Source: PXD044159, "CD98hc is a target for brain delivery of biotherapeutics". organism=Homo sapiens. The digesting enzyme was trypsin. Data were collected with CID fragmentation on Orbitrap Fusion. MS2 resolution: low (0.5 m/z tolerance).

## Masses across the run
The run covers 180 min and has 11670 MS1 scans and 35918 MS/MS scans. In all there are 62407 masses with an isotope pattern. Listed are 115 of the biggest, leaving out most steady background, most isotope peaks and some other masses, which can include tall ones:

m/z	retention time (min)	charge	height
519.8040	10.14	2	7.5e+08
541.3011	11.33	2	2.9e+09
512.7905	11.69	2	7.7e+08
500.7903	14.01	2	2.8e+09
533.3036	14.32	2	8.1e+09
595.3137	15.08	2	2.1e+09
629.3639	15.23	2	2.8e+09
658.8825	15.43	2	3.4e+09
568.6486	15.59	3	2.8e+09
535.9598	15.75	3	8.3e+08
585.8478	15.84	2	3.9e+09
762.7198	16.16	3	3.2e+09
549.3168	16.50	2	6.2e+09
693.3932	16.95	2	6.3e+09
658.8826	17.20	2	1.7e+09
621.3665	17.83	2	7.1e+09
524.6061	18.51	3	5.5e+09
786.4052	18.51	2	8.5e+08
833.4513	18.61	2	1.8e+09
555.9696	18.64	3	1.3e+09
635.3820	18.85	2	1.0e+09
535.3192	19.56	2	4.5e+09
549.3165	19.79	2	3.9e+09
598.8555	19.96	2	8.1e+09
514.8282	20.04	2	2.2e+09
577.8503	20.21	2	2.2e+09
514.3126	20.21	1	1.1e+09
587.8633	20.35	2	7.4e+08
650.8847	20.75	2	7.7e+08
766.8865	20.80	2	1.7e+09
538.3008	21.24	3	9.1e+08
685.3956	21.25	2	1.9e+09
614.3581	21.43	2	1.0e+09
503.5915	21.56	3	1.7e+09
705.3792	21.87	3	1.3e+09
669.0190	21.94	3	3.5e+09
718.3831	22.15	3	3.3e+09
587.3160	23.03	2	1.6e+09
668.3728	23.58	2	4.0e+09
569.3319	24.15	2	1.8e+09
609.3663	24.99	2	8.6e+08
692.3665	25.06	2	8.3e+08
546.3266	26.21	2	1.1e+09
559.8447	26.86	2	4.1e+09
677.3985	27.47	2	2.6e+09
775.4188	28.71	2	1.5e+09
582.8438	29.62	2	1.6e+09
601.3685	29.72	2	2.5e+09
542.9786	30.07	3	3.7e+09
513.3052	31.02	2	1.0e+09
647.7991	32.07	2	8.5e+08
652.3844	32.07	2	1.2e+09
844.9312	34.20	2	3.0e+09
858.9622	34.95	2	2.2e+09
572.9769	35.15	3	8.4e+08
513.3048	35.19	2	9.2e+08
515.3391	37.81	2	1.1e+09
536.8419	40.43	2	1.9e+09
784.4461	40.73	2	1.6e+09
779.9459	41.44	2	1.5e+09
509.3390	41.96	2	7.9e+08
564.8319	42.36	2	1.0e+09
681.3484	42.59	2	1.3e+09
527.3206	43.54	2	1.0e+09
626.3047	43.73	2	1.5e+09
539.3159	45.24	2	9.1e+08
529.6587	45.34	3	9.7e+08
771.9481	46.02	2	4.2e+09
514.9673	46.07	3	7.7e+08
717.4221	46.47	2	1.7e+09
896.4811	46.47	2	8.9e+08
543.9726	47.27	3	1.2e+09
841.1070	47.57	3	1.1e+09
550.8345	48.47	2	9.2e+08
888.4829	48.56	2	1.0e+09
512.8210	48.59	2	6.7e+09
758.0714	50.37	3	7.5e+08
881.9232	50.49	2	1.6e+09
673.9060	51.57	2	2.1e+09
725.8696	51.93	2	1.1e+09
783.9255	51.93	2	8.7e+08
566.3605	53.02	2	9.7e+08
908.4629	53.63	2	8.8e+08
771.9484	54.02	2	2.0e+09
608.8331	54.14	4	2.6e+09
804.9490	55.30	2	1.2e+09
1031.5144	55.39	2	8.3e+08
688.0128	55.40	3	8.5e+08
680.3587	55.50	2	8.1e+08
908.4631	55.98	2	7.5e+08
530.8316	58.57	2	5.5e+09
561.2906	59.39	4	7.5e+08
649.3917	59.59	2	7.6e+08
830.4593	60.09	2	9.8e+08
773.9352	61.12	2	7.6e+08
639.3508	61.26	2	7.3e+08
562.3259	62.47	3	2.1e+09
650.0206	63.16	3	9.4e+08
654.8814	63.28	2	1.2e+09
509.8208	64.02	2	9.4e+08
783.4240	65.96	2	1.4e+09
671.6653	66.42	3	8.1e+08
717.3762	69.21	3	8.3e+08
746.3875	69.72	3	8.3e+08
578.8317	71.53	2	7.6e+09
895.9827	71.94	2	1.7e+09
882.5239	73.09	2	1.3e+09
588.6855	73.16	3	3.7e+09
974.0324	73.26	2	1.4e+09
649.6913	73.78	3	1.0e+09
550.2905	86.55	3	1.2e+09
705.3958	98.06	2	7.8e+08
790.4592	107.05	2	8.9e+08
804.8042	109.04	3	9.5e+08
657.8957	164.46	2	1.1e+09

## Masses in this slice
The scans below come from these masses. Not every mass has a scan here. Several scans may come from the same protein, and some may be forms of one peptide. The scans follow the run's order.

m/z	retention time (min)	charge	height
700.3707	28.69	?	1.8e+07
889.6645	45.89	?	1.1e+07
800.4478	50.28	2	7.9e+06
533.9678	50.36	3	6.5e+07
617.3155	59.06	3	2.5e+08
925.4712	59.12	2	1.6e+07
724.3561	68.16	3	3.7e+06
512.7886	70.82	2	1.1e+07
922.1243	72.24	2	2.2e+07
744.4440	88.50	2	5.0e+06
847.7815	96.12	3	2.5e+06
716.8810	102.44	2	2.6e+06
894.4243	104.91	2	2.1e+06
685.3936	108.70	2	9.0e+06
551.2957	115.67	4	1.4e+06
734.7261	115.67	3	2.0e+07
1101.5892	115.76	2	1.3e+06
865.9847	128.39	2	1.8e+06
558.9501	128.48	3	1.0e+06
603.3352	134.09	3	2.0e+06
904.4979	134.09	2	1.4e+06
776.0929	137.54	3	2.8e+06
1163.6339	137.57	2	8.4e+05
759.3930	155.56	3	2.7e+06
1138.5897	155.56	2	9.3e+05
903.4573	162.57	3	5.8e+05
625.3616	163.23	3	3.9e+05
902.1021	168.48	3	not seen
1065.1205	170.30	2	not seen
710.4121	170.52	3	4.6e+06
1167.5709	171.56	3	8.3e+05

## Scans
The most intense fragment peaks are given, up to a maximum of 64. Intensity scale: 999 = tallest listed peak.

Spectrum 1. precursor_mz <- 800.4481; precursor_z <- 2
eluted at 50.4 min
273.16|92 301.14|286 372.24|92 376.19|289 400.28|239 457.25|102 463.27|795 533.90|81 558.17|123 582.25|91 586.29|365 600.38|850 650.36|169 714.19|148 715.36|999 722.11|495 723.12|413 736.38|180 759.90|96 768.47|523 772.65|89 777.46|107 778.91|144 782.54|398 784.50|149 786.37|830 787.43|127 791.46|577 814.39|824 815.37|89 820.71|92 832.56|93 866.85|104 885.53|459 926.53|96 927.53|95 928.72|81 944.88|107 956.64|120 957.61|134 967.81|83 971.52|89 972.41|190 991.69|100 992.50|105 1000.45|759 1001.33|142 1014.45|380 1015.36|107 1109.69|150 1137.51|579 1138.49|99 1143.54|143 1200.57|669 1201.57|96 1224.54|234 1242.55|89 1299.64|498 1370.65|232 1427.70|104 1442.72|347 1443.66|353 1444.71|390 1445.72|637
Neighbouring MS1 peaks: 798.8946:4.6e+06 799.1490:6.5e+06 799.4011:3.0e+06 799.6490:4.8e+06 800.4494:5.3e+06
Assignments: y1 +K(tmt) = 376.19 | y2 +S = 463.27 | y3 +H = 600.38 | y4 +W = 786.37 | y5 +V = 885.53 | y6 +E = 1014.45 | y7 +E = 1143.54 | y8 +G = 1200.57 | y9 +V = 1299.64 | y9^2 = 650.36 | b1 +(tmt)-A = 301.14 | b2 +V = 400.28 | b3 +G = 457.25 | b4 +E = 586.29 | b5 +E = 715.36 | b6 +V = 814.39 | b7 +W = 1000.45 | b8 +H = 1137.51 | b9 +S = 1224.54 | y3-18 = 582.25 | a1 = 273.16 | a2 = 372.24 | p-18^2 = 791.46 | y4 M+1 = 787.43 | b6 M+1 = 815.37 | b7 M+1 = 1001.33 | y6 M+1 = 1015.36 | b8 M+1 = 1138.49 | y8 M+1 = 1201.57
Peptide call: (tmt)-AVGEEVWHSK(tmt)
Confidence: 0.99
Protein: Neural cell adhesion molecule 1 (NCAM1, P13591)

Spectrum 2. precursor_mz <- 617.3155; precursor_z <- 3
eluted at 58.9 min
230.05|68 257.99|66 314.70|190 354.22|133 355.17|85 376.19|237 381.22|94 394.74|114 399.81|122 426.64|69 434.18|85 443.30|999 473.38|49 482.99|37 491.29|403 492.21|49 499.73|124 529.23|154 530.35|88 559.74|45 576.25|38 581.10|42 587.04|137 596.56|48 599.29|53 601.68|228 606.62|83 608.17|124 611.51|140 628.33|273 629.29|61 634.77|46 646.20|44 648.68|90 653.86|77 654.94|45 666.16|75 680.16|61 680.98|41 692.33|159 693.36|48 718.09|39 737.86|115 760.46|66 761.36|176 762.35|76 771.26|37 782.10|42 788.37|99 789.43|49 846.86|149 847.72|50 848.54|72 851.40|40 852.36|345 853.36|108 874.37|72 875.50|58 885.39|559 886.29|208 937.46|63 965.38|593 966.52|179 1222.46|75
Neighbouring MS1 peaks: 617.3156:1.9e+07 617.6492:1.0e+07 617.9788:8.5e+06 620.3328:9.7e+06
Assignments: y1 +K(tmt) = 376.19 | y2 +D = 491.29 | y3 +H = 628.33 | y3^2 = 314.70 | y4 +C(cam) = 788.37 | y4^2 = 394.74 | y5 +P = 885.39 | y5^2 = 443.30 | y6^2 +L = 499.73 | y9^2 +LYC(cam) = 718.09 | b3 +(tmt)-GEL = 529.23 | b4 +Y = 692.33 | b5 +C(cam) = 852.36 | b5^2 = 426.64 | b6 +L = 965.38 | b8 +PC(cam) = 1222.46 | b10^2 +HD = 737.86 | y4-17 = 771.26 | y5-18^2 = 434.18 | y2 M+1 = 492.21 | y3 M+1 = 629.29 | b4 M+1 = 693.36 | y4 M+1 = 789.43 | b5 M+1 = 853.36 | y5 M+1 = 886.29 | b6 M+1 = 966.52
Peptide call: (tmt)-GELYC(cam)LPC(cam)HDK(tmt)
Confidence: 0.99
Protein: LIM and senescent cell antigen-like-containing domain protein 1 (LIMS1, P48059) (or a close relative)

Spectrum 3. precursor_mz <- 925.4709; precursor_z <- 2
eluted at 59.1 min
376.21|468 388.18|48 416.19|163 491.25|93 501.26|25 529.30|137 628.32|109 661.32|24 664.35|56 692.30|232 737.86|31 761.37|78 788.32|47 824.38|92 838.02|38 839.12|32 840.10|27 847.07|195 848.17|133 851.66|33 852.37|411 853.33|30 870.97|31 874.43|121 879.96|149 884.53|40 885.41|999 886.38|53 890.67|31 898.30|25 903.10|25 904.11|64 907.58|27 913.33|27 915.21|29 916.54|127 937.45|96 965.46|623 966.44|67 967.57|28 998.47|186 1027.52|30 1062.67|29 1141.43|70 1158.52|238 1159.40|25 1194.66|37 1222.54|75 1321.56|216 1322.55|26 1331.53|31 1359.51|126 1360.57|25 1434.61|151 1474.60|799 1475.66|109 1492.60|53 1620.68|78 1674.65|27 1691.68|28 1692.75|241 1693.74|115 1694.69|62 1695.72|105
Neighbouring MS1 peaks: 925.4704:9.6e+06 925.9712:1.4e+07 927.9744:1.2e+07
The same neutral mass as scan 2, in a different charge state and at about the same time. The peaks in common include scan 2's b5, b6, b8, y1, y2, y3, y4 and y5.
Assignments: y1 +K(tmt) = 376.21 | y2 +D = 491.25 | y3 +H = 628.32 | y4 +C(cam) = 788.32 | y5 +P = 885.41 | y6 +L = 998.47 | y7 +C(cam) = 1158.52 | y8 +Y = 1321.56 | y8^2 = 661.32 | y9 +L = 1434.61 | b2 +(tmt)-GE = 416.19 | b3 +L = 529.30 | b4 +Y = 692.30 | b5 +C(cam) = 852.37 | b6 +L = 965.46 | b8 +PC(cam) = 1222.54 | b9 +H = 1359.51 | b10 +D = 1474.60 | y7-17 = 1141.43 | a2 = 388.18 | a3 = 501.26 | a4 = 664.35 | a5 = 824.38 | a6 = 937.45 | a9 = 1331.53 | p-18^2 = 916.54 | b5 M+1 = 853.33 | y5 M+1 = 886.38 | b6 M+1 = 966.44 | y7 M+1 = 1159.40 | y8 M+1 = 1322.55 | b9 M+1 = 1360.57 | b10 M+1 = 1475.66
Peptide call: (tmt)-GELYC(cam)LPC(cam)HDK(tmt)
Confidence: 0.99
Protein: LIM and senescent cell antigen-like-containing domain protein 1 (LIMS1, P48059) (or a close relative)

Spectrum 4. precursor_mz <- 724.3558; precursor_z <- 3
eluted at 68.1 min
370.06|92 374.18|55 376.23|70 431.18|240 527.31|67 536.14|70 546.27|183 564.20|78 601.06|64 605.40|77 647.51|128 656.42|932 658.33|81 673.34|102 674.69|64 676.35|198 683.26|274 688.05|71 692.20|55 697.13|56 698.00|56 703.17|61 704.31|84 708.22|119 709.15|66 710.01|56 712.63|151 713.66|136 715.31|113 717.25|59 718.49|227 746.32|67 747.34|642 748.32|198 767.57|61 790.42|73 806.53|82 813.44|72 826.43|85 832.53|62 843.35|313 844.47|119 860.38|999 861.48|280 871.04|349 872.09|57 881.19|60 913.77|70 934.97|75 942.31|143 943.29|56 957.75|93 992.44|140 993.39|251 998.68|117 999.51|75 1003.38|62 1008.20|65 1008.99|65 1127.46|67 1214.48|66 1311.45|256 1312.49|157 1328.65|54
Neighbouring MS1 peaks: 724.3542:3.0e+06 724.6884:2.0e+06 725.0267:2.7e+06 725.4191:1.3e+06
Assignments: y3 +QQR = 431.18 | y4 +D = 546.27 | y5 +H = 683.26 | y6 +C(cam) = 843.35 | y7 +V = 942.31 | y9 +GQ = 1127.46 | y9^2 = 564.20 | y10 +S = 1214.48 | y11 +P = 1311.45 | y11^2 = 656.42 | y12^2 +L = 712.63 | b4 = 676.35 | b5 +A = 747.34 | b6 +L = 860.38 | b11 = 1328.65 | b13^2 +C(cam)H = 813.44 | b14^2 +D = 871.04 | b15^2 +Q = 934.97 | b4-18 = 658.33 | y12-17^2 or y12-18^2 = 704.31 | p-18^3 = 718.49 | y6 M+1 = 844.47 | b6 M+1 = 861.48 | y7 M+1 = 943.29 | y11 M+1 = 1312.49
Peptide call: (tmt)-DLSMALPSGQVC(cam)HDQQR
Confidence: 0.99
Protein: NCK-interacting protein with SH3 domain (NCKIPSD, Q9NZQ3)

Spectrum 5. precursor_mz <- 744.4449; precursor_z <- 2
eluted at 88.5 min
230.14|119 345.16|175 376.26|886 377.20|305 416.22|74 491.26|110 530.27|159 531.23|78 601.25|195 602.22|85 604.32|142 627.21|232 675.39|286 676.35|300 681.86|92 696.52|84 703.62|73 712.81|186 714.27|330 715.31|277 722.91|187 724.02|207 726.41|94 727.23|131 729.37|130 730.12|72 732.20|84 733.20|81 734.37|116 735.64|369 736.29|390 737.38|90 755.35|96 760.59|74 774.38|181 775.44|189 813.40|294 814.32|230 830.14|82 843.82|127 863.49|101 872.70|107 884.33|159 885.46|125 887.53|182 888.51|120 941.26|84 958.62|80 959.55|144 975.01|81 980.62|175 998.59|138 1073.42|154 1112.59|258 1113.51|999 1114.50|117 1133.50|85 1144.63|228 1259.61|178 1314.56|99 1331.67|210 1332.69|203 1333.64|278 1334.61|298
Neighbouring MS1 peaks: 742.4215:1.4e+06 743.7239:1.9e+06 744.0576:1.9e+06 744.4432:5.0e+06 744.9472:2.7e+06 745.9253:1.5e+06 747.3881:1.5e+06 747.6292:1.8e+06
Assignments: y1 +K(tmt) = 376.26 | y2 +D = 491.26 | y3 +L = 604.32 | y4 +A = 675.39 | y5 +V = 774.38 | y6 +L = 887.53 | y7 +A = 958.62 | b1 +(tmt)-N(deam) = 345.16 | b3 +GQ = 530.27 | b4 +A = 601.25 | b5 +L = 714.27 | b6 +V = 813.40 | b7 +A = 884.33 | b9 +LD = 1112.59 | p-18^2 = 735.64 | p-17^2 = 736.29 | y1 M+1 = 377.20 | b4 M+1 = 602.22 | y6 M+1 = 888.51
Peptide call: (tmt)-N(deam)GQALVALDK(tmt)
Confidence: 0.90
Other candidates: (tmt)-NGQ(deam)ALVALDK(tmt) [0.05]
The doubt is over which residue is modified.
Protein: Actin-binding LIM protein 2 (ABLIM2, Q6H8Q1)

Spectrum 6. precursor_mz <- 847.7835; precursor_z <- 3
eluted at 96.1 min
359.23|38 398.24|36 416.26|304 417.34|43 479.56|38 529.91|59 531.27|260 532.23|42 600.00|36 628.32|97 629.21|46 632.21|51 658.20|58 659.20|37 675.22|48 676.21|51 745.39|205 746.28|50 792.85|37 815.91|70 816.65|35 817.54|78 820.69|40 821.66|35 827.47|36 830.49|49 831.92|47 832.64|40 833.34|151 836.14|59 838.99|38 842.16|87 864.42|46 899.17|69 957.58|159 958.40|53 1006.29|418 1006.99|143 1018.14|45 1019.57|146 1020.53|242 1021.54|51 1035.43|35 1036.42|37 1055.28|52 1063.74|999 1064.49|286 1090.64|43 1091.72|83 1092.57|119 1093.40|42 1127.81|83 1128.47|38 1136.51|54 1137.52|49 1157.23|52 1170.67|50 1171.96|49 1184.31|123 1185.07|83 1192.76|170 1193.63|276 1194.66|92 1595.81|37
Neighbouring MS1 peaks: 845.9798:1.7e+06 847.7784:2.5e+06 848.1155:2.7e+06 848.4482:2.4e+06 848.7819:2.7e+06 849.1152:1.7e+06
Assignments: y5 = 628.32 | y14^2 = 792.85 | y16^2 +VL = 899.17 | b1 +(tmt)-E = 359.23 | b4 +GDT = 632.21 | b5 +L = 745.39 | b7 +VL = 957.58 | b19^2 = 1127.81 | b20^2 +I = 1184.31 | y3 or b2 = 416.26 | y4 or b3 = 531.27 | y18^2 or b17^2 = 1006.29 | y19^2 or b18^2 = 1063.74 | p-18^3 = 842.16 | y5 M+1 = 629.21 | b5 M+1 = 746.28 | b7 M+1 = 958.40
Peptide call: (tmt)-EGDTLVLTC(cam)AVTGNPRPN(deam)QIR
Confidence: 0.80
Other candidates: (tmt)-EGDTLVLTC(cam)AVTGNPRPNQ(deam)IR [0.15]
The doubt is over which residue is modified.
Protein: Cell adhesion molecule 4 (CADM4, Q8NFZ8)

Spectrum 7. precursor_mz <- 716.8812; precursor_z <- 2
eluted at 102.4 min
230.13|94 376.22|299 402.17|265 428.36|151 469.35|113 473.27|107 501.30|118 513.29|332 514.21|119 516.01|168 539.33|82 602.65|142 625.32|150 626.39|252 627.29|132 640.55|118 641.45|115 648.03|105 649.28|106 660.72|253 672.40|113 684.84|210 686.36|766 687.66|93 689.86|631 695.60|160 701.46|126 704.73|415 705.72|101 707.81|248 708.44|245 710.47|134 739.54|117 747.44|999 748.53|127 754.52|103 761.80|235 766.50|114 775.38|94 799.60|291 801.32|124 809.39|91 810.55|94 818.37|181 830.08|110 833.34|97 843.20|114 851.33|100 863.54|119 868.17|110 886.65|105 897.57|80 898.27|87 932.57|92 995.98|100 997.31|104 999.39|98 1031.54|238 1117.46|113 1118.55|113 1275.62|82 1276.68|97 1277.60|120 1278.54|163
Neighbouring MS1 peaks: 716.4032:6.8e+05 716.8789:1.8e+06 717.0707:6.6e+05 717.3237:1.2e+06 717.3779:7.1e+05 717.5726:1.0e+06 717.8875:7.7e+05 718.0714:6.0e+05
Assignments: y1 +K(tmt) = 376.22 | y2 +Y = 539.33 | y3 +F = 686.36 | y4 +D = 801.32 | y5 +M = 932.57 | y6 +V = 1031.54 | b2 +(tmt)-GD = 402.17 | b3 +V = 501.30 | b5 +MD = 747.44 | a3 = 473.27 | p-18^2 = 707.81 | b5 M+1 = 748.53
Peptide call: (tmt)-GDVMDFYK(tmt)
Confidence: 0.99
Protein: Glucocorticoid receptor (NR3C1, P04150)

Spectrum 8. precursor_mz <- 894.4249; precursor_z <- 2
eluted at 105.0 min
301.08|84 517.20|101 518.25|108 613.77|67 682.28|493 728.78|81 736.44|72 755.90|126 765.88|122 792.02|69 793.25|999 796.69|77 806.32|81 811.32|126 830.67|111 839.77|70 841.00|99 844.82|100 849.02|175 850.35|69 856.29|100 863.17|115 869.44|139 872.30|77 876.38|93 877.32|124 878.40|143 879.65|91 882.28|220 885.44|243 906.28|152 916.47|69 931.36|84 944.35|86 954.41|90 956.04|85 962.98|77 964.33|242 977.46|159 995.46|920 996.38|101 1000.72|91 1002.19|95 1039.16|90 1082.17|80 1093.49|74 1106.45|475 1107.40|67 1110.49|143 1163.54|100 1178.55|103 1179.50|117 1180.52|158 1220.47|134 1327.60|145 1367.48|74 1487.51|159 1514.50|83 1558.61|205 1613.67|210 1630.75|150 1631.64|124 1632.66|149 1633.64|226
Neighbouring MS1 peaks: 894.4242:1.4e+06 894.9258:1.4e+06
Assignments: y6 = 682.28 | y7 +E = 811.32 | y8 +A = 882.28 | y9 +L = 995.46 | y10 +D = 1110.49 | y12 +GC(cam) = 1327.60 | y13 +C(cam) = 1487.51 | b1 +(tmt)-A = 301.08 | b3 +C(cam)G = 518.25 | b5 +C(cam)D = 793.25 | b6 +L = 906.28 | b8 +AE = 1106.45 | b9 +G = 1163.54 | b10 +G = 1220.47 | b11 +F = 1367.48 | b12 +F = 1514.50 | b13 +V = 1613.67 | y10-17 = 1093.49 | a6 = 878.40 | b7 or y9-18 = 977.46 | p-18^2 = 885.44 | y9 M+1 = 996.38 | b8 M+1 = 1107.40
Peptide call: (tmt)-AC(cam)GC(cam)DLAEGGFFVR
Confidence: 0.99
Protein: Actin-binding LIM protein 2 (ABLIM2, Q6H8Q1)

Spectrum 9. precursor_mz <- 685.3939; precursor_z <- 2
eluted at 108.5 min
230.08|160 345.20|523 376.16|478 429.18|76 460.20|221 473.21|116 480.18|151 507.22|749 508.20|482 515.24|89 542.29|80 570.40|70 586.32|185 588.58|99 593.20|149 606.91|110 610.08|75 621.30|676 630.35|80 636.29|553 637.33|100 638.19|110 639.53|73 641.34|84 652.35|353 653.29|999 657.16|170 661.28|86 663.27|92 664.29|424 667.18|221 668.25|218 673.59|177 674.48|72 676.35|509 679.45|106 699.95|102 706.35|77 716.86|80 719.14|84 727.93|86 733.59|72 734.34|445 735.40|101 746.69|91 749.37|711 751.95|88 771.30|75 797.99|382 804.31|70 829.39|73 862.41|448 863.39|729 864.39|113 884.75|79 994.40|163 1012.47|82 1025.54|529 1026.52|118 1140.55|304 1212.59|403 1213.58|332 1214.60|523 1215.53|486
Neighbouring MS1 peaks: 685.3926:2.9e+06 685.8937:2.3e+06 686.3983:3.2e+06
Assignments: y1 +K(tmt) = 376.16 | y2 +M = 507.22 | y3 +E = 636.29 | y4 +L = 749.37 | y5 +L = 862.41 | y6 +Y = 1025.54 | b1 +(tmt)-D = 345.20 | b3 +YL = 621.30 | b4 +L = 734.34 | b5 +E = 863.39 | b6 +M = 994.40 | a2 = 480.18 | a3 = 593.20 | a4 = 706.35 | p-18^2 = 676.35 | y3 M+1 = 637.33 | b4 M+1 = 735.40 | b5 M+1 = 864.39 | y6 M+1 = 1026.52
Peptide call: (tmt)-DYLLEMK(tmt)
Confidence: 0.99
Protein: ABC-type organic anion transporter ABCA8 (ABCA8, O94911) (or a close relative)

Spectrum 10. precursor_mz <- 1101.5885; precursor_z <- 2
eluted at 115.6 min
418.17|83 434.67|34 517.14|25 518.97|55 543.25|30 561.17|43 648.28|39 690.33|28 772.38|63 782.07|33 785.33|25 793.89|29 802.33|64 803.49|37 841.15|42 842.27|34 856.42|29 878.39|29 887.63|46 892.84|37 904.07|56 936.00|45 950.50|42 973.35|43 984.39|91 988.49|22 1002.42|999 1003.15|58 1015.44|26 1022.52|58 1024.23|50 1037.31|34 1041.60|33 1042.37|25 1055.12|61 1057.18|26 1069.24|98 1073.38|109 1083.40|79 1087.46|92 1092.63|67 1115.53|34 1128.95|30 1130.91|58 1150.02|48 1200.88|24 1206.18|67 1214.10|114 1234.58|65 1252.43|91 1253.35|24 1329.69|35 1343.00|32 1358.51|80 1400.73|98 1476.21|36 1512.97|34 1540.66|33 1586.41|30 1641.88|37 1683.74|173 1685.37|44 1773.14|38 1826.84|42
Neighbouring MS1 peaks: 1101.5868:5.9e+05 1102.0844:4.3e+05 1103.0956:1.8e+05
Assignments: y3 +NAK(tmt) = 561.17 | y4 +E = 690.33 | y6 +FL = 950.50 | y7 +H = 1087.46 | y9 +EI = 1329.69 | y10 +A = 1400.73 | y12^2 +GE = 793.89 | y13 +P = 1683.74 | y14^2 +T = 892.84 | b2 +(tmt)-GM = 418.17 | b6 = 802.33 | b8 +AE = 1002.42 | b9 +I = 1115.53 | b10 +H = 1252.43 | b13 +FLE = 1641.88 | b15 +NA = 1826.84 | y3-18 = 543.25 | b8-18 = 984.39 | b10-18 = 1234.58 | p-18^2 = 1092.63 | b10 M+1 = 1253.35
Peptide call: (tmt)-GMTPGEAEIHFLENAK(tmt)
Confidence: 0.99
Protein: Band 4.1-like protein 1 (EPB41L1, Q9H4G0)

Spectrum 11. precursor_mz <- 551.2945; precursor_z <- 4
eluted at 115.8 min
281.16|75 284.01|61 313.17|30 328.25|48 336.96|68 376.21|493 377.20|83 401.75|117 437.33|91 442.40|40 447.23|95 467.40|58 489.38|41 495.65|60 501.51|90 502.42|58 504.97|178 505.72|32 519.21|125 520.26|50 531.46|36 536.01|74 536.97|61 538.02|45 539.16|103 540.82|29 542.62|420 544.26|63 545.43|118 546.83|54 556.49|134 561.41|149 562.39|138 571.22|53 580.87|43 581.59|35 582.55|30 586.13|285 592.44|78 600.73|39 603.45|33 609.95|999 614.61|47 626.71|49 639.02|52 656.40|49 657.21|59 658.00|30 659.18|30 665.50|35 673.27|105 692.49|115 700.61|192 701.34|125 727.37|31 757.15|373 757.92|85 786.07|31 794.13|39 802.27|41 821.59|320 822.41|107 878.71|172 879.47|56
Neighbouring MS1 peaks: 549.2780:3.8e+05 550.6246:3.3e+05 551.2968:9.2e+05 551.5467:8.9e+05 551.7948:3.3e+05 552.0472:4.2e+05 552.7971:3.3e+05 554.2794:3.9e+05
Assignments: y1 +K(tmt) = 376.21 | y2 +A = 447.23 | y3 +N = 561.41 | y9^2 = 665.50 | y10^2 +A = 701.34 | b3 +(tmt)-GMT = 519.21 | b5 +PG = 673.27 | b6 +E = 802.27 | b6^2 = 401.75 | b7^2 +A = 437.33 | b12^2 = 757.15 | b13^2 +E = 821.59 | b14^2 +N = 878.71 | y1 M+1 = 377.20 | b3 M+1 = 520.26
Peptide call: (tmt)-GMTPGEAEIHFLENAK(tmt)
Confidence: 0.99
Protein: Band 4.1-like protein 1 (EPB41L1, Q9H4G0)

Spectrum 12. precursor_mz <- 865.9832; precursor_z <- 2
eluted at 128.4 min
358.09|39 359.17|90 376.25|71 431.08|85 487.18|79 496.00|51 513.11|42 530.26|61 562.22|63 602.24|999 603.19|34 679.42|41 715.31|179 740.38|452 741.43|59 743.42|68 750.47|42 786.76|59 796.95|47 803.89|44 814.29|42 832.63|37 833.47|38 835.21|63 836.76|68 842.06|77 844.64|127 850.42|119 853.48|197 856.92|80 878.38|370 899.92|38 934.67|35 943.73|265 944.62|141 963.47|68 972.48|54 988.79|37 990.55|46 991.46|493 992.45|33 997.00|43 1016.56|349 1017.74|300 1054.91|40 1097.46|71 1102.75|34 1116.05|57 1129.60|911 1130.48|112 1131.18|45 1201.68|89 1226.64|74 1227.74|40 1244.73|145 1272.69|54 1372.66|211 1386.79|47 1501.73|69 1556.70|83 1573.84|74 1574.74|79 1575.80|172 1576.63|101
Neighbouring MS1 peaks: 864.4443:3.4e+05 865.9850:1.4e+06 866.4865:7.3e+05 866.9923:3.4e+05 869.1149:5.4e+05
Assignments: y5 = 530.26 | y7 +PI = 740.38 | y8 +L = 853.48 | y9 +Y = 1016.56 | y10 +I = 1129.60 | y11 +D = 1244.73 | y12 +Q = 1372.66 | b1 +(tmt)-E = 359.17 | b2 +Q = 487.18 | b3 +D = 602.24 | b4 +I = 715.31 | b5 +Y = 878.38 | b6 +L = 991.46 | b8 +PI = 1201.68 | b9 +A = 1272.69 | b10 +N = 1386.79 | b12 +VA = 1556.70 | y11-18 = 1226.64 | a5 = 850.42 | a6 = 963.47 | p-18^2 = 856.92 | b3 M+1 = 603.19 | y7 M+1 = 741.43 | b6 M+1 = 992.45 | y10 M+1 = 1130.48 | y11-18 M+1 = 1227.74
Peptide call: (tmt)-EQDIYLPIANVAR
Confidence: 0.99
Protein: Nuclear transcription factor Y subunit beta (NFYB, P25208)

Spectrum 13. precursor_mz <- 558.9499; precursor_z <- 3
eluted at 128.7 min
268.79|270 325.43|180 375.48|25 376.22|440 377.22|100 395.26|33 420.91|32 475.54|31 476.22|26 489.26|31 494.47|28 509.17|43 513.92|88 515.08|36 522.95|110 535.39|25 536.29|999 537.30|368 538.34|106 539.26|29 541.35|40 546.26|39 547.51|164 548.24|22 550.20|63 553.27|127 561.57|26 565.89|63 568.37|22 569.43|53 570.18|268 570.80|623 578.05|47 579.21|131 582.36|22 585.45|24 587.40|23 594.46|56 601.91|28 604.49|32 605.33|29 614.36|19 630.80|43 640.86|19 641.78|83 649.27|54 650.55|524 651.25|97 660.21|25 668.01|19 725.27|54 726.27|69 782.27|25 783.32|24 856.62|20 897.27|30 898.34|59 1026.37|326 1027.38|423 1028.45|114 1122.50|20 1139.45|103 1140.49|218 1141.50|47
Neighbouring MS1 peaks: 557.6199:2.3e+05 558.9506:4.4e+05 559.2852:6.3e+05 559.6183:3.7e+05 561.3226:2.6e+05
Assignments: y1 +K(tmt) = 376.22 | y2 +L = 489.26 | y3^2 +C(cam) = 325.43 | y7 = 1122.50 | y8^2 +C(cam) = 641.78 | b5 = 897.27 | b6 +E = 1026.37 | b6^2 = 513.92 | b8^2 +C(cam)L = 650.55 | y1 M+1 = 377.22
Peptide call: (tmt)-YC(cam)NTEEC(cam)LK(tmt)
Confidence: 0.45
Other candidates: (tmt)-YC(cam)NTEELC(cam)K(tmt) [0.45]
The peaks leave doubt about the order of one residue pair.
Protein: AT-rich interactive domain-containing protein 4B (ARID4B, Q4LE39), if the peptide is right

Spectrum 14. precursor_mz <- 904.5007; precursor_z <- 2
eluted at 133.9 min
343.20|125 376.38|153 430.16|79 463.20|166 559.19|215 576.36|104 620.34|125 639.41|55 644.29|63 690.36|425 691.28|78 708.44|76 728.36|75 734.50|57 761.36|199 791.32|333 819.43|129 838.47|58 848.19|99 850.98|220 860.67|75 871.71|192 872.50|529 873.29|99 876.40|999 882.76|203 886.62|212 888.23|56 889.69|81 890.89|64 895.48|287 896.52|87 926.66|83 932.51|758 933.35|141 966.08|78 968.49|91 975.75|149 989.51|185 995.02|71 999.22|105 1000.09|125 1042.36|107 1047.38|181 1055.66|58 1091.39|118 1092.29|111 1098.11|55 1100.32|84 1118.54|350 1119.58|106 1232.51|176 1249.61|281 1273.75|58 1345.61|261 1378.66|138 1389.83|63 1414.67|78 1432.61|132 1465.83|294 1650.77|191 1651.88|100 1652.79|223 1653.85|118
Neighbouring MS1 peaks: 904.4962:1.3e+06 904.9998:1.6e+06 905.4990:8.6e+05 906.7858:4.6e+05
Assignments: y1 +K(tmt) = 376.38 | y2 +S = 463.20 | y3 +L = 576.36 | y5 +EN = 819.43 | y6 +L = 932.51 | y8 +AD = 1118.54 | y9 +M = 1249.61 | y10 +E = 1378.66 | y11 +S = 1465.83 | b1 +(tmt)-L = 343.20 | b2 +S = 430.16 | b3 +E = 559.19 | b5 +MA = 761.36 | b6 +D = 876.40 | b7 +L = 989.51 | b9 +EN = 1232.51 | b10 +L = 1345.61 | b11 +S = 1432.61 | b11-18 = 1414.67 | y4 or b4 = 690.36 | p-18^2 = 895.48 | y6 M+1 = 933.35 | y8 M+1 = 1119.58
Peptide call: (tmt)-LSEMADLENLSK(tmt)
Confidence: 0.99
Protein: ABC-type organic anion transporter ABCA8 (ABCA8, O94911)

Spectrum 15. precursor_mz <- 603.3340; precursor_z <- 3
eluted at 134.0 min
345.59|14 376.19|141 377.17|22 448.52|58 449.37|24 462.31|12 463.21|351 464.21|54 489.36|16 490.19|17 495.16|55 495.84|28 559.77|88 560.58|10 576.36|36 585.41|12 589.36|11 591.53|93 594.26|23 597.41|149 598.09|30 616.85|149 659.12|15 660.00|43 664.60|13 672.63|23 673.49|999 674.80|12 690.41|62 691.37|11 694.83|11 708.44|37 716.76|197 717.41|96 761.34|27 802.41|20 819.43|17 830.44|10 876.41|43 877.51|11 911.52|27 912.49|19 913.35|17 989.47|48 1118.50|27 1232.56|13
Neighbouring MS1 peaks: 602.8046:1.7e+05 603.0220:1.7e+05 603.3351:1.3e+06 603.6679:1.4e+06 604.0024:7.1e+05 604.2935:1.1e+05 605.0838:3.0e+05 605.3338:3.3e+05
The same neutral mass as scan 14, in a different charge state and at about the same time. Shared peaks include that scan's b5, b6, b7, b9, y1, y2 and y3.
Assignments: y1 +K(tmt) = 376.19 | y2 +S = 463.21 | y3 +L = 576.36 | b5 = 761.34 | b6 +D = 876.41 | b7 +L = 989.47 | b7^2 = 495.16 | b9 +EN = 1232.56 | b10^2 +L = 673.49 | b11^2 +S = 716.76 | y8^2 or b8^2 = 559.77 | p-18^3 = 597.41 | y1 M+1 = 377.17 | y2 M+1 = 464.21 | b6 M+1 = 877.51
Peptide call: (tmt)-LSEMADLENLSK(tmt)
Confidence: 0.99
Protein: ABC-type organic anion transporter ABCA8 (ABCA8, O94911)

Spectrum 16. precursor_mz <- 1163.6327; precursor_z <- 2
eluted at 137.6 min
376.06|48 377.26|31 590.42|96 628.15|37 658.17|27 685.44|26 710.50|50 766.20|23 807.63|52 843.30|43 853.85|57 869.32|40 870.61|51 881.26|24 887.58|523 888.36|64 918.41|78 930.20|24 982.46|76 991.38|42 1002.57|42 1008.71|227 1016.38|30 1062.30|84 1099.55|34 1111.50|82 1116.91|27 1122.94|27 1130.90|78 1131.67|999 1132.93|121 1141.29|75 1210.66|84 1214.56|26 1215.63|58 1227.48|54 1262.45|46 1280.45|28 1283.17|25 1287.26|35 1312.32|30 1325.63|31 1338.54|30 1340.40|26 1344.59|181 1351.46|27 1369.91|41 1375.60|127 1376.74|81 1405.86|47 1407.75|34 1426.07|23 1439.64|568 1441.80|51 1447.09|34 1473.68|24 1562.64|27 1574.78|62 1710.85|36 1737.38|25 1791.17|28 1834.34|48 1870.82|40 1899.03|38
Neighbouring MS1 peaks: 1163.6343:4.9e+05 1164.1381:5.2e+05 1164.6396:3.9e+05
Assignments: y3 +TIK(tmt) = 590.42 | y6 +PSL = 887.58 | y7 +D = 1002.57 | y9 +VN = 1215.63 | y10 +E = 1344.59 | y14 = 1870.82 | b6 = 982.46 | b7 +E = 1111.50 | b8 +V = 1210.66 | b10 +ND = 1439.64 | y4-18 = 685.44 | y8-17 = 1099.55 | y11-18 = 1441.80
Peptide call: (tmt)-ILYM(ox)TDEVNDPSLTIK(tmt)
Confidence: 0.99
Protein: Cytochrome c oxidase subunit 2 (MT-CO2, P00403)

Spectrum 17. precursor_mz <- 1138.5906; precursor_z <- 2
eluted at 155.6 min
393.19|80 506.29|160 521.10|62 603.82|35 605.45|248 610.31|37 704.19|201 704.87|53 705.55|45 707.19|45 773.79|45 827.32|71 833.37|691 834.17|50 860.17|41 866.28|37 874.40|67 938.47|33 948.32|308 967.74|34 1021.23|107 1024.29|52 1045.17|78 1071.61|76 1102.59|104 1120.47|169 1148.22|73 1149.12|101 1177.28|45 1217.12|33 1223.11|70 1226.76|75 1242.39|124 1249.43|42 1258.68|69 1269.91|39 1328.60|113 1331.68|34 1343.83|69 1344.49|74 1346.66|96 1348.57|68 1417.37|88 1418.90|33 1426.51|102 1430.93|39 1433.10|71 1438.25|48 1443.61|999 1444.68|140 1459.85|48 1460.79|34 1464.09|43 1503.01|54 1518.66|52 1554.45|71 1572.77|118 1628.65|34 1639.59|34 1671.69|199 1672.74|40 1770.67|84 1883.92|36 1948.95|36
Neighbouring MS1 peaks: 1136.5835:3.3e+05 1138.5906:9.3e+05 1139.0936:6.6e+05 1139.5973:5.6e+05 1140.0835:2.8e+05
Assignments: y5 = 707.19 | y8 +GAL = 948.32 | y10 +GD = 1120.47 | y11 +E = 1249.43 | y12 +P = 1346.66 | y13 +P = 1443.61 | y14 +E = 1572.77 | y15 +V = 1671.69 | y16 +V = 1770.67 | y17 +L = 1883.92 | b1 +(tmt)-Y = 393.19 | b2 +L = 506.29 | b3 +V = 605.45 | b4 +V = 704.19 | b5 +E = 833.37 | b10 = 1328.60 | y7-17 = 874.40 | y10-18 = 1102.59 | y13-17 = 1426.51 | b5 M+1 = 834.17 | y13 M+1 = 1444.68 | y15 M+1 = 1672.74
Peptide call: (tmt)-YLVVEPPEGDGALC(cam)LVC(cam)R
Confidence: 0.90
Protein: EPM2A-interacting protein 1 (EPM2AIP1, Q7L775)

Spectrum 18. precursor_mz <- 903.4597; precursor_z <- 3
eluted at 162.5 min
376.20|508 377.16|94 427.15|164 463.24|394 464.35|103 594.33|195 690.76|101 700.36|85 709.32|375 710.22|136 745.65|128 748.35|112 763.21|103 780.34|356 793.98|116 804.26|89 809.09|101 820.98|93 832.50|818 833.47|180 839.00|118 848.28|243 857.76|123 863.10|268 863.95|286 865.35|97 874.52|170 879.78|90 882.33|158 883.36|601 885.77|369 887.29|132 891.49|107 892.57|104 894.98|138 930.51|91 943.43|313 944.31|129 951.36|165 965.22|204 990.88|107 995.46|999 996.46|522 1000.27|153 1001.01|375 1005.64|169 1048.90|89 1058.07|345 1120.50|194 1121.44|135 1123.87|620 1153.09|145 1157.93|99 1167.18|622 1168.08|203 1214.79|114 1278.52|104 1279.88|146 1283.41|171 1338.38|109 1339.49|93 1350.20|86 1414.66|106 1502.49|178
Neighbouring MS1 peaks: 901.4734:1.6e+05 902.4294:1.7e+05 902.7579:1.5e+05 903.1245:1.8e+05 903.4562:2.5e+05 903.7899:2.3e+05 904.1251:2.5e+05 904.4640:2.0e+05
Assignments: y1 +K(tmt) = 376.20 | y2 +S = 463.24 | y3 +M = 594.33 | y4 +D = 709.32 | y5 +A = 780.34 | y6 +Y = 943.43 | y13^2 = 809.09 | b5 = 832.50 | b9 = 1278.52 | b14^2 = 883.36 | b15^2 +Y = 965.22 | b17^2 +AD = 1058.07 | b18^2 +M = 1123.87 | b19^2 +S = 1167.18 | b13-18^2 = 839.00 | b14-18^2 = 874.52 | b17-18^2 = 1048.90 | y16^2 or b6 = 995.46 | y2 M+1 = 464.35 | y4 M+1 = 710.22 | b5 M+1 = 833.47 | y6 M+1 = 944.31
Peptide call: (tmt)-FQLTLYPDATEGEAYADMSK(tmt)
Confidence: 0.99
Protein: Intermembrane lipid transfer protein VPS13C (VPS13C, Q709C8)

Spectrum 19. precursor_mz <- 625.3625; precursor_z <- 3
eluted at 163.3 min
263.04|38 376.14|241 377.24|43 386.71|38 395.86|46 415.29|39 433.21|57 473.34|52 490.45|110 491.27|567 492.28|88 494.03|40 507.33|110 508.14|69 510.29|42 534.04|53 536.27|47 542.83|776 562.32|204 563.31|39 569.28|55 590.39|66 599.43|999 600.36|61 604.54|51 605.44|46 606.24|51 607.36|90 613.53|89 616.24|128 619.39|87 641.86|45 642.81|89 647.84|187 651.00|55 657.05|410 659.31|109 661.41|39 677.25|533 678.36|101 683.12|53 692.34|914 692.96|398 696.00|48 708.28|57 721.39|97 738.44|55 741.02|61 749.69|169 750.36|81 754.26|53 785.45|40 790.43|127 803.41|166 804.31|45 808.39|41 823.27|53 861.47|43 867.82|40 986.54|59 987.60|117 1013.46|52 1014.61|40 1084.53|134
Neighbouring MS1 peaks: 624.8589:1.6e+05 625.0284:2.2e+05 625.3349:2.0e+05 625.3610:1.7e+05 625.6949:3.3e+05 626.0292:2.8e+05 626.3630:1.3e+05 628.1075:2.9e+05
Assignments: y1 +K(tmt) = 376.14 | y2 +N(deam) = 491.27 | y3 +A = 562.32 | y4 +D = 677.25 | y5 +L = 790.43 | y6 +A = 861.47 | y8^2 +PL = 536.27 | y11^2 +PDT = 692.96 | b5 = 803.41 | b7 +PL = 1013.46 | b7^2 = 507.33 | b8 +A = 1084.53 | b8^2 = 542.83 | b9^2 +L = 599.43 | b10^2 +D = 657.05 | b11^2 +A = 692.34 | b12^2 +N(deam) = 749.69 | y4-18 = 659.31 | b3-18 = 569.28 | b5-18 = 785.45 | b10-18^2 = 647.84 | p-18^3 = 619.39 | y1 M+1 = 377.24 | y2 M+1 = 492.28 | y3 M+1 = 563.31 | y4 M+1 = 678.36 | b5 M+1 = 804.31 | b7 M+1 = 1014.61
Peptide call: (tmt)-LFPDTPLALDAN(deam)K(tmt)
Confidence: 0.99
Protein: Interleukin enhancer-binding factor 3 (ILF3, Q12906)

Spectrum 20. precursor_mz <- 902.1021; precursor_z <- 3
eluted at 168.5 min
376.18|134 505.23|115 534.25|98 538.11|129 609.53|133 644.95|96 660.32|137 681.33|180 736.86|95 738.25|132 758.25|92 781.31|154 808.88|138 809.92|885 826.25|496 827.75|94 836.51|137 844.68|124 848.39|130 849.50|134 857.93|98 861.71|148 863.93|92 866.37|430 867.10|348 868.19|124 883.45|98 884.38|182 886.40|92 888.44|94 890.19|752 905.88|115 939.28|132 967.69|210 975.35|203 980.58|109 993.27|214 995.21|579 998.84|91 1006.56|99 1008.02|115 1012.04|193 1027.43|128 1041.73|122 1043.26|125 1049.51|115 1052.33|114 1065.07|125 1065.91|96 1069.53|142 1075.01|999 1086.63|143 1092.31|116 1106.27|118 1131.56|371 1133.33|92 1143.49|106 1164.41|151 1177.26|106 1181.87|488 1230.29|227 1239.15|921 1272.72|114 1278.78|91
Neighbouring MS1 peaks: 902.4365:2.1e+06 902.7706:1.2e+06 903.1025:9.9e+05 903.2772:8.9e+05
Assignments: y1 +K(tmt) = 376.18 | y2 +E = 505.23 | y8^2 = 609.53 | y10^2 +SG = 681.33 | y11^2 +I = 738.25 | y12^2 +S = 781.31 | y13^2 +G = 809.92 | y14^2 +I = 866.37 | y16^2 +WA = 995.21 | y17^2 +C(cam) = 1075.01 | y18^2 +L = 1131.56 | y19^2 +T = 1181.87 | y20^2 +N = 1239.15 | b9 = 1086.63 | b10 +G = 1143.49 | b19^2 = 1043.26 | b7-18 = 884.38 | b9-17 = 1069.53 | b16-18^2 = 836.51
Peptide call: NLNTLC(cam)WAIGSISGAMHEEDEK(tmt)
Confidence: 0.99
Protein: Exportin-1 (XPO1, O14980)

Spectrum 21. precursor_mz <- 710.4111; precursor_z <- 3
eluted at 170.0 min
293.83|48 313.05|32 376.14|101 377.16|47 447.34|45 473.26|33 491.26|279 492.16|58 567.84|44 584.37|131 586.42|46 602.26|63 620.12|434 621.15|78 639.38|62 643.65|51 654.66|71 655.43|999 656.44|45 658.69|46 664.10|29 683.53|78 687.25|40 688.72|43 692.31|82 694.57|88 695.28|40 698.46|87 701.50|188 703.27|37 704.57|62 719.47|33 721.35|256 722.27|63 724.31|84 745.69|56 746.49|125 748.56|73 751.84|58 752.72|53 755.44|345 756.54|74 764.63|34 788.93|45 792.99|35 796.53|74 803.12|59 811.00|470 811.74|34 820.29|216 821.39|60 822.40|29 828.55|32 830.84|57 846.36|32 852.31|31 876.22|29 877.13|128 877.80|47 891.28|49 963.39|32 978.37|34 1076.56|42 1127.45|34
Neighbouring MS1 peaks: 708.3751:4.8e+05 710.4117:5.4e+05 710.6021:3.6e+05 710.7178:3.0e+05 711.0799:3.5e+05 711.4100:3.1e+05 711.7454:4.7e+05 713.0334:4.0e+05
Assignments: y1 +K(tmt) = 376.14 | y2 +D = 491.26 | y3 +E = 620.12 | y4 +T = 721.35 | y5 +V = 820.29 | y6 +A = 891.28 | y11^2 = 694.57 | b9^2 = 584.37 | b11^2 +AA = 655.43 | b13^2 +VT = 755.44 | b15^2 +ED = 877.13 | y4-18 = 703.27 | b5-18 = 724.31 | b13-18^2 = 746.49 | b14-18^2 = 811.00 | y2 M+1 = 492.16 | y3 M+1 = 621.15 | y4 M+1 = 722.27 | y5 M+1 = 821.39
Peptide call: (tmt)-VADNLAIQLAAVTEDK(tmt)
Confidence: 0.99
Protein: Interleukin enhancer-binding factor 3 (ILF3, Q12906)

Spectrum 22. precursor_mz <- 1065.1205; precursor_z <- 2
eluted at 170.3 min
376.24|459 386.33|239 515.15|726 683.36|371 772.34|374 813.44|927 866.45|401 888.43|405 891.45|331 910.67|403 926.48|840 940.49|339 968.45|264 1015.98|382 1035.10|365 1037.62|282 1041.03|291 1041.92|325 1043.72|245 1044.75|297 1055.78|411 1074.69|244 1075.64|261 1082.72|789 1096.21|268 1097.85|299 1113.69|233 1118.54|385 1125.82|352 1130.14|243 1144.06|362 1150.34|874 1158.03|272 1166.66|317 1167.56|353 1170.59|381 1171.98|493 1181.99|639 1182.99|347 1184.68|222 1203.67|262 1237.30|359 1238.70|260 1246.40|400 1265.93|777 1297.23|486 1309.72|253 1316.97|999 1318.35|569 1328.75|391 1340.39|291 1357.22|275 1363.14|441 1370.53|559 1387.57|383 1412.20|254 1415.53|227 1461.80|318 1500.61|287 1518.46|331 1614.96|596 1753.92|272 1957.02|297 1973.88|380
Assignments: y1 +K(tmt) = 376.24 | y6 = 891.45 | y8 +LA = 1075.64 | y9 +Q = 1203.67 | y10 +I = 1316.97 | y11 +A = 1387.57 | y12 +L = 1500.61 | y13 +N = 1614.96 | b3 +(tmt)-VAD = 515.15 | b6 +NLA = 813.44 | b7 +I = 926.48 | b9 +QL = 1167.56 | b10 +A = 1238.70 | b11 +A = 1309.72 | b15 = 1753.92 | b8-17 = 1037.62 | p-18^2 = 1055.78
Peptide call: (tmt)-VADNLAIQLAAVTEDK(tmt)
Confidence: 0.90
Protein: Interleukin enhancer-binding factor 3 (ILF3, Q12906)

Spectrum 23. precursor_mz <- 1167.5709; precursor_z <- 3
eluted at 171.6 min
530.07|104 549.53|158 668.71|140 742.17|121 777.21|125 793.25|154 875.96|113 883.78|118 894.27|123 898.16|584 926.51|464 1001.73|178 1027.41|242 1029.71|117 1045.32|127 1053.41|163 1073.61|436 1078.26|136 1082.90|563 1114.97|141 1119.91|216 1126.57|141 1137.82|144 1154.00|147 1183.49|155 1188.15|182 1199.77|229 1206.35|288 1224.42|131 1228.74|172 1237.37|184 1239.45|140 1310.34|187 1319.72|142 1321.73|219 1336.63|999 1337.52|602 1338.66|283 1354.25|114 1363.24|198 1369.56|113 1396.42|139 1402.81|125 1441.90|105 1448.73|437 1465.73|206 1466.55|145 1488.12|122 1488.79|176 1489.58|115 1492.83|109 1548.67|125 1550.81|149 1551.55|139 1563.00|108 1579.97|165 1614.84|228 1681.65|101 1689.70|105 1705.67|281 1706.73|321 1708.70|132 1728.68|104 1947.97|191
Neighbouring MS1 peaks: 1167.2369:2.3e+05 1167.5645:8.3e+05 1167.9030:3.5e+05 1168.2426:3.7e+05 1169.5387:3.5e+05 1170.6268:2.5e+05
Assignments: y9 = 1027.41 | y11 +PD = 1239.45 | y12 +P = 1336.63 | y12^2 = 668.71 | y14 +SQ = 1551.55 | y16 +GP = 1705.67 | y22^2 = 1224.42 | y24^2 +FI = 1354.25 | b5 = 793.25 | b7 +FI = 1053.41 | b11^2 = 777.21 | b12 +Q = 1681.65 | b13^2 +L = 898.16 | b14^2 +G = 926.51 | b17^2 +PSQ = 1082.90 | b20^2 +PPD = 1237.37 | b25^2 = 1492.83 | b27^2 +DE = 1614.84 | y25-18^2 = 1402.81 | b17-18^2 = 1073.61 | y12 M+1 = 1337.52 | y16 M+1 = 1706.73
Peptide call: (tmt)-DYLGDFIEHYAQLGPSQPPDLAQAQDEPR isolated at M+1
Confidence: 0.85
Protein: Transcriptional activator protein Pur-alpha (PURA, Q00577)

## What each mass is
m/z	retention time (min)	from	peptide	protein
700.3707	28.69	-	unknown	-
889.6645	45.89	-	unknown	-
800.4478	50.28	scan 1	(tmt)-AVGEEVWHSK(tmt)	NCAM1
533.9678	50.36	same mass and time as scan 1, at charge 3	(tmt)-AVGEEVWHSK(tmt)	NCAM1
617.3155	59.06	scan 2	(tmt)-GELYC(cam)LPC(cam)HDK(tmt)	LIMS1 (or a close relative)
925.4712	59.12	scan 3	(tmt)-GELYC(cam)LPC(cam)HDK(tmt)	LIMS1 (or a close relative)
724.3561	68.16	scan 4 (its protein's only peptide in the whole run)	(tmt)-DLSMALPSGQVC(cam)HDQQR	NCKIPSD (rests on one peptide)
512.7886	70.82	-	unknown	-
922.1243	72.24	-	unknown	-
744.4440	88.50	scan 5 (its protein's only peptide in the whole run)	(tmt)-N(deam)GQALVALDK(tmt) (site uncertain)	ABLIM2 (rests on one peptide)
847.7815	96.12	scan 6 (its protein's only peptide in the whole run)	(tmt)-EGDTLVLTC(cam)AVTGNPRPN(deam)QIR (site uncertain)	CADM4 (rests on one peptide)
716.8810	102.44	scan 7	(tmt)-GDVMDFYK(tmt)	NR3C1
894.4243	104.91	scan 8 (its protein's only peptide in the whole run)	(tmt)-AC(cam)GC(cam)DLAEGGFFVR	ABLIM2 (rests on one peptide)
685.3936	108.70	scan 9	(tmt)-DYLLEMK(tmt)	ABCA8 (or a close relative)
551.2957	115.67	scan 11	(tmt)-GMTPGEAEIHFLENAK(tmt)	EPB41L1
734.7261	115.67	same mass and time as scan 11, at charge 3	(tmt)-GMTPGEAEIHFLENAK(tmt)	EPB41L1
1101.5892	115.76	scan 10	(tmt)-GMTPGEAEIHFLENAK(tmt)	EPB41L1
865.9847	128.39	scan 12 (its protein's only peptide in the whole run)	(tmt)-EQDIYLPIANVAR	NFYB (rests on one peptide)
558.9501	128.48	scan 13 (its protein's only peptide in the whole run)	(tmt)-YC(cam)NTEEC(cam)LK(tmt) (only a guess)	ARID4B, if the peptide is right (rests on one peptide)
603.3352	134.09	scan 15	(tmt)-LSEMADLENLSK(tmt)	ABCA8
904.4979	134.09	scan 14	(tmt)-LSEMADLENLSK(tmt)	ABCA8
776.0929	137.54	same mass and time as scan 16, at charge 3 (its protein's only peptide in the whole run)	(tmt)-ILYM(ox)TDEVNDPSLTIK(tmt)	MT-CO2 (rests on one peptide)
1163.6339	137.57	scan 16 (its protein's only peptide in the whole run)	(tmt)-ILYM(ox)TDEVNDPSLTIK(tmt)	MT-CO2 (rests on one peptide)
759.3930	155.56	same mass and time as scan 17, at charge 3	(tmt)-YLVVEPPEGDGALC(cam)LVC(cam)R	EPM2AIP1
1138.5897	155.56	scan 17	(tmt)-YLVVEPPEGDGALC(cam)LVC(cam)R	EPM2AIP1
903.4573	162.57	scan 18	(tmt)-FQLTLYPDATEGEAYADMSK(tmt)	VPS13C
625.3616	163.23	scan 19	(tmt)-LFPDTPLALDAN(deam)K(tmt)	ILF3
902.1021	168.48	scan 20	NLNTLC(cam)WAIGSISGAMHEEDEK(tmt)	XPO1
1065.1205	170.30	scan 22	(tmt)-VADNLAIQLAAVTEDK(tmt)	ILF3
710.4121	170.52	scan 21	(tmt)-VADNLAIQLAAVTEDK(tmt)	ILF3
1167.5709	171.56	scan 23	(tmt)-DYLGDFIEHYAQLGPSQPPDLAQAQDEPR isolated at M+1	PURA

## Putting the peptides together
- Scans 5 and 8: 2 peptides of Actin-binding LIM protein 2 (ABLIM2, Q6H8Q1). These scans cover residues 52-65 and 162-171 of its 611 residues.
- Scans 9, 14 and 15: 2 peptides of ABC-type organic anion transporter ABCA8 (ABCA8, O94911). These scans cover residues 547-558 and 1512-1518 of its 1621 residues. 1 of the peptides could also come from a close relative.
- Scans 19, 21 and 22: 2 peptides of Interleukin enhancer-binding factor 3 (ILF3, Q12906). These scans cover residues 128-143 and 588-600 of its 894 residues.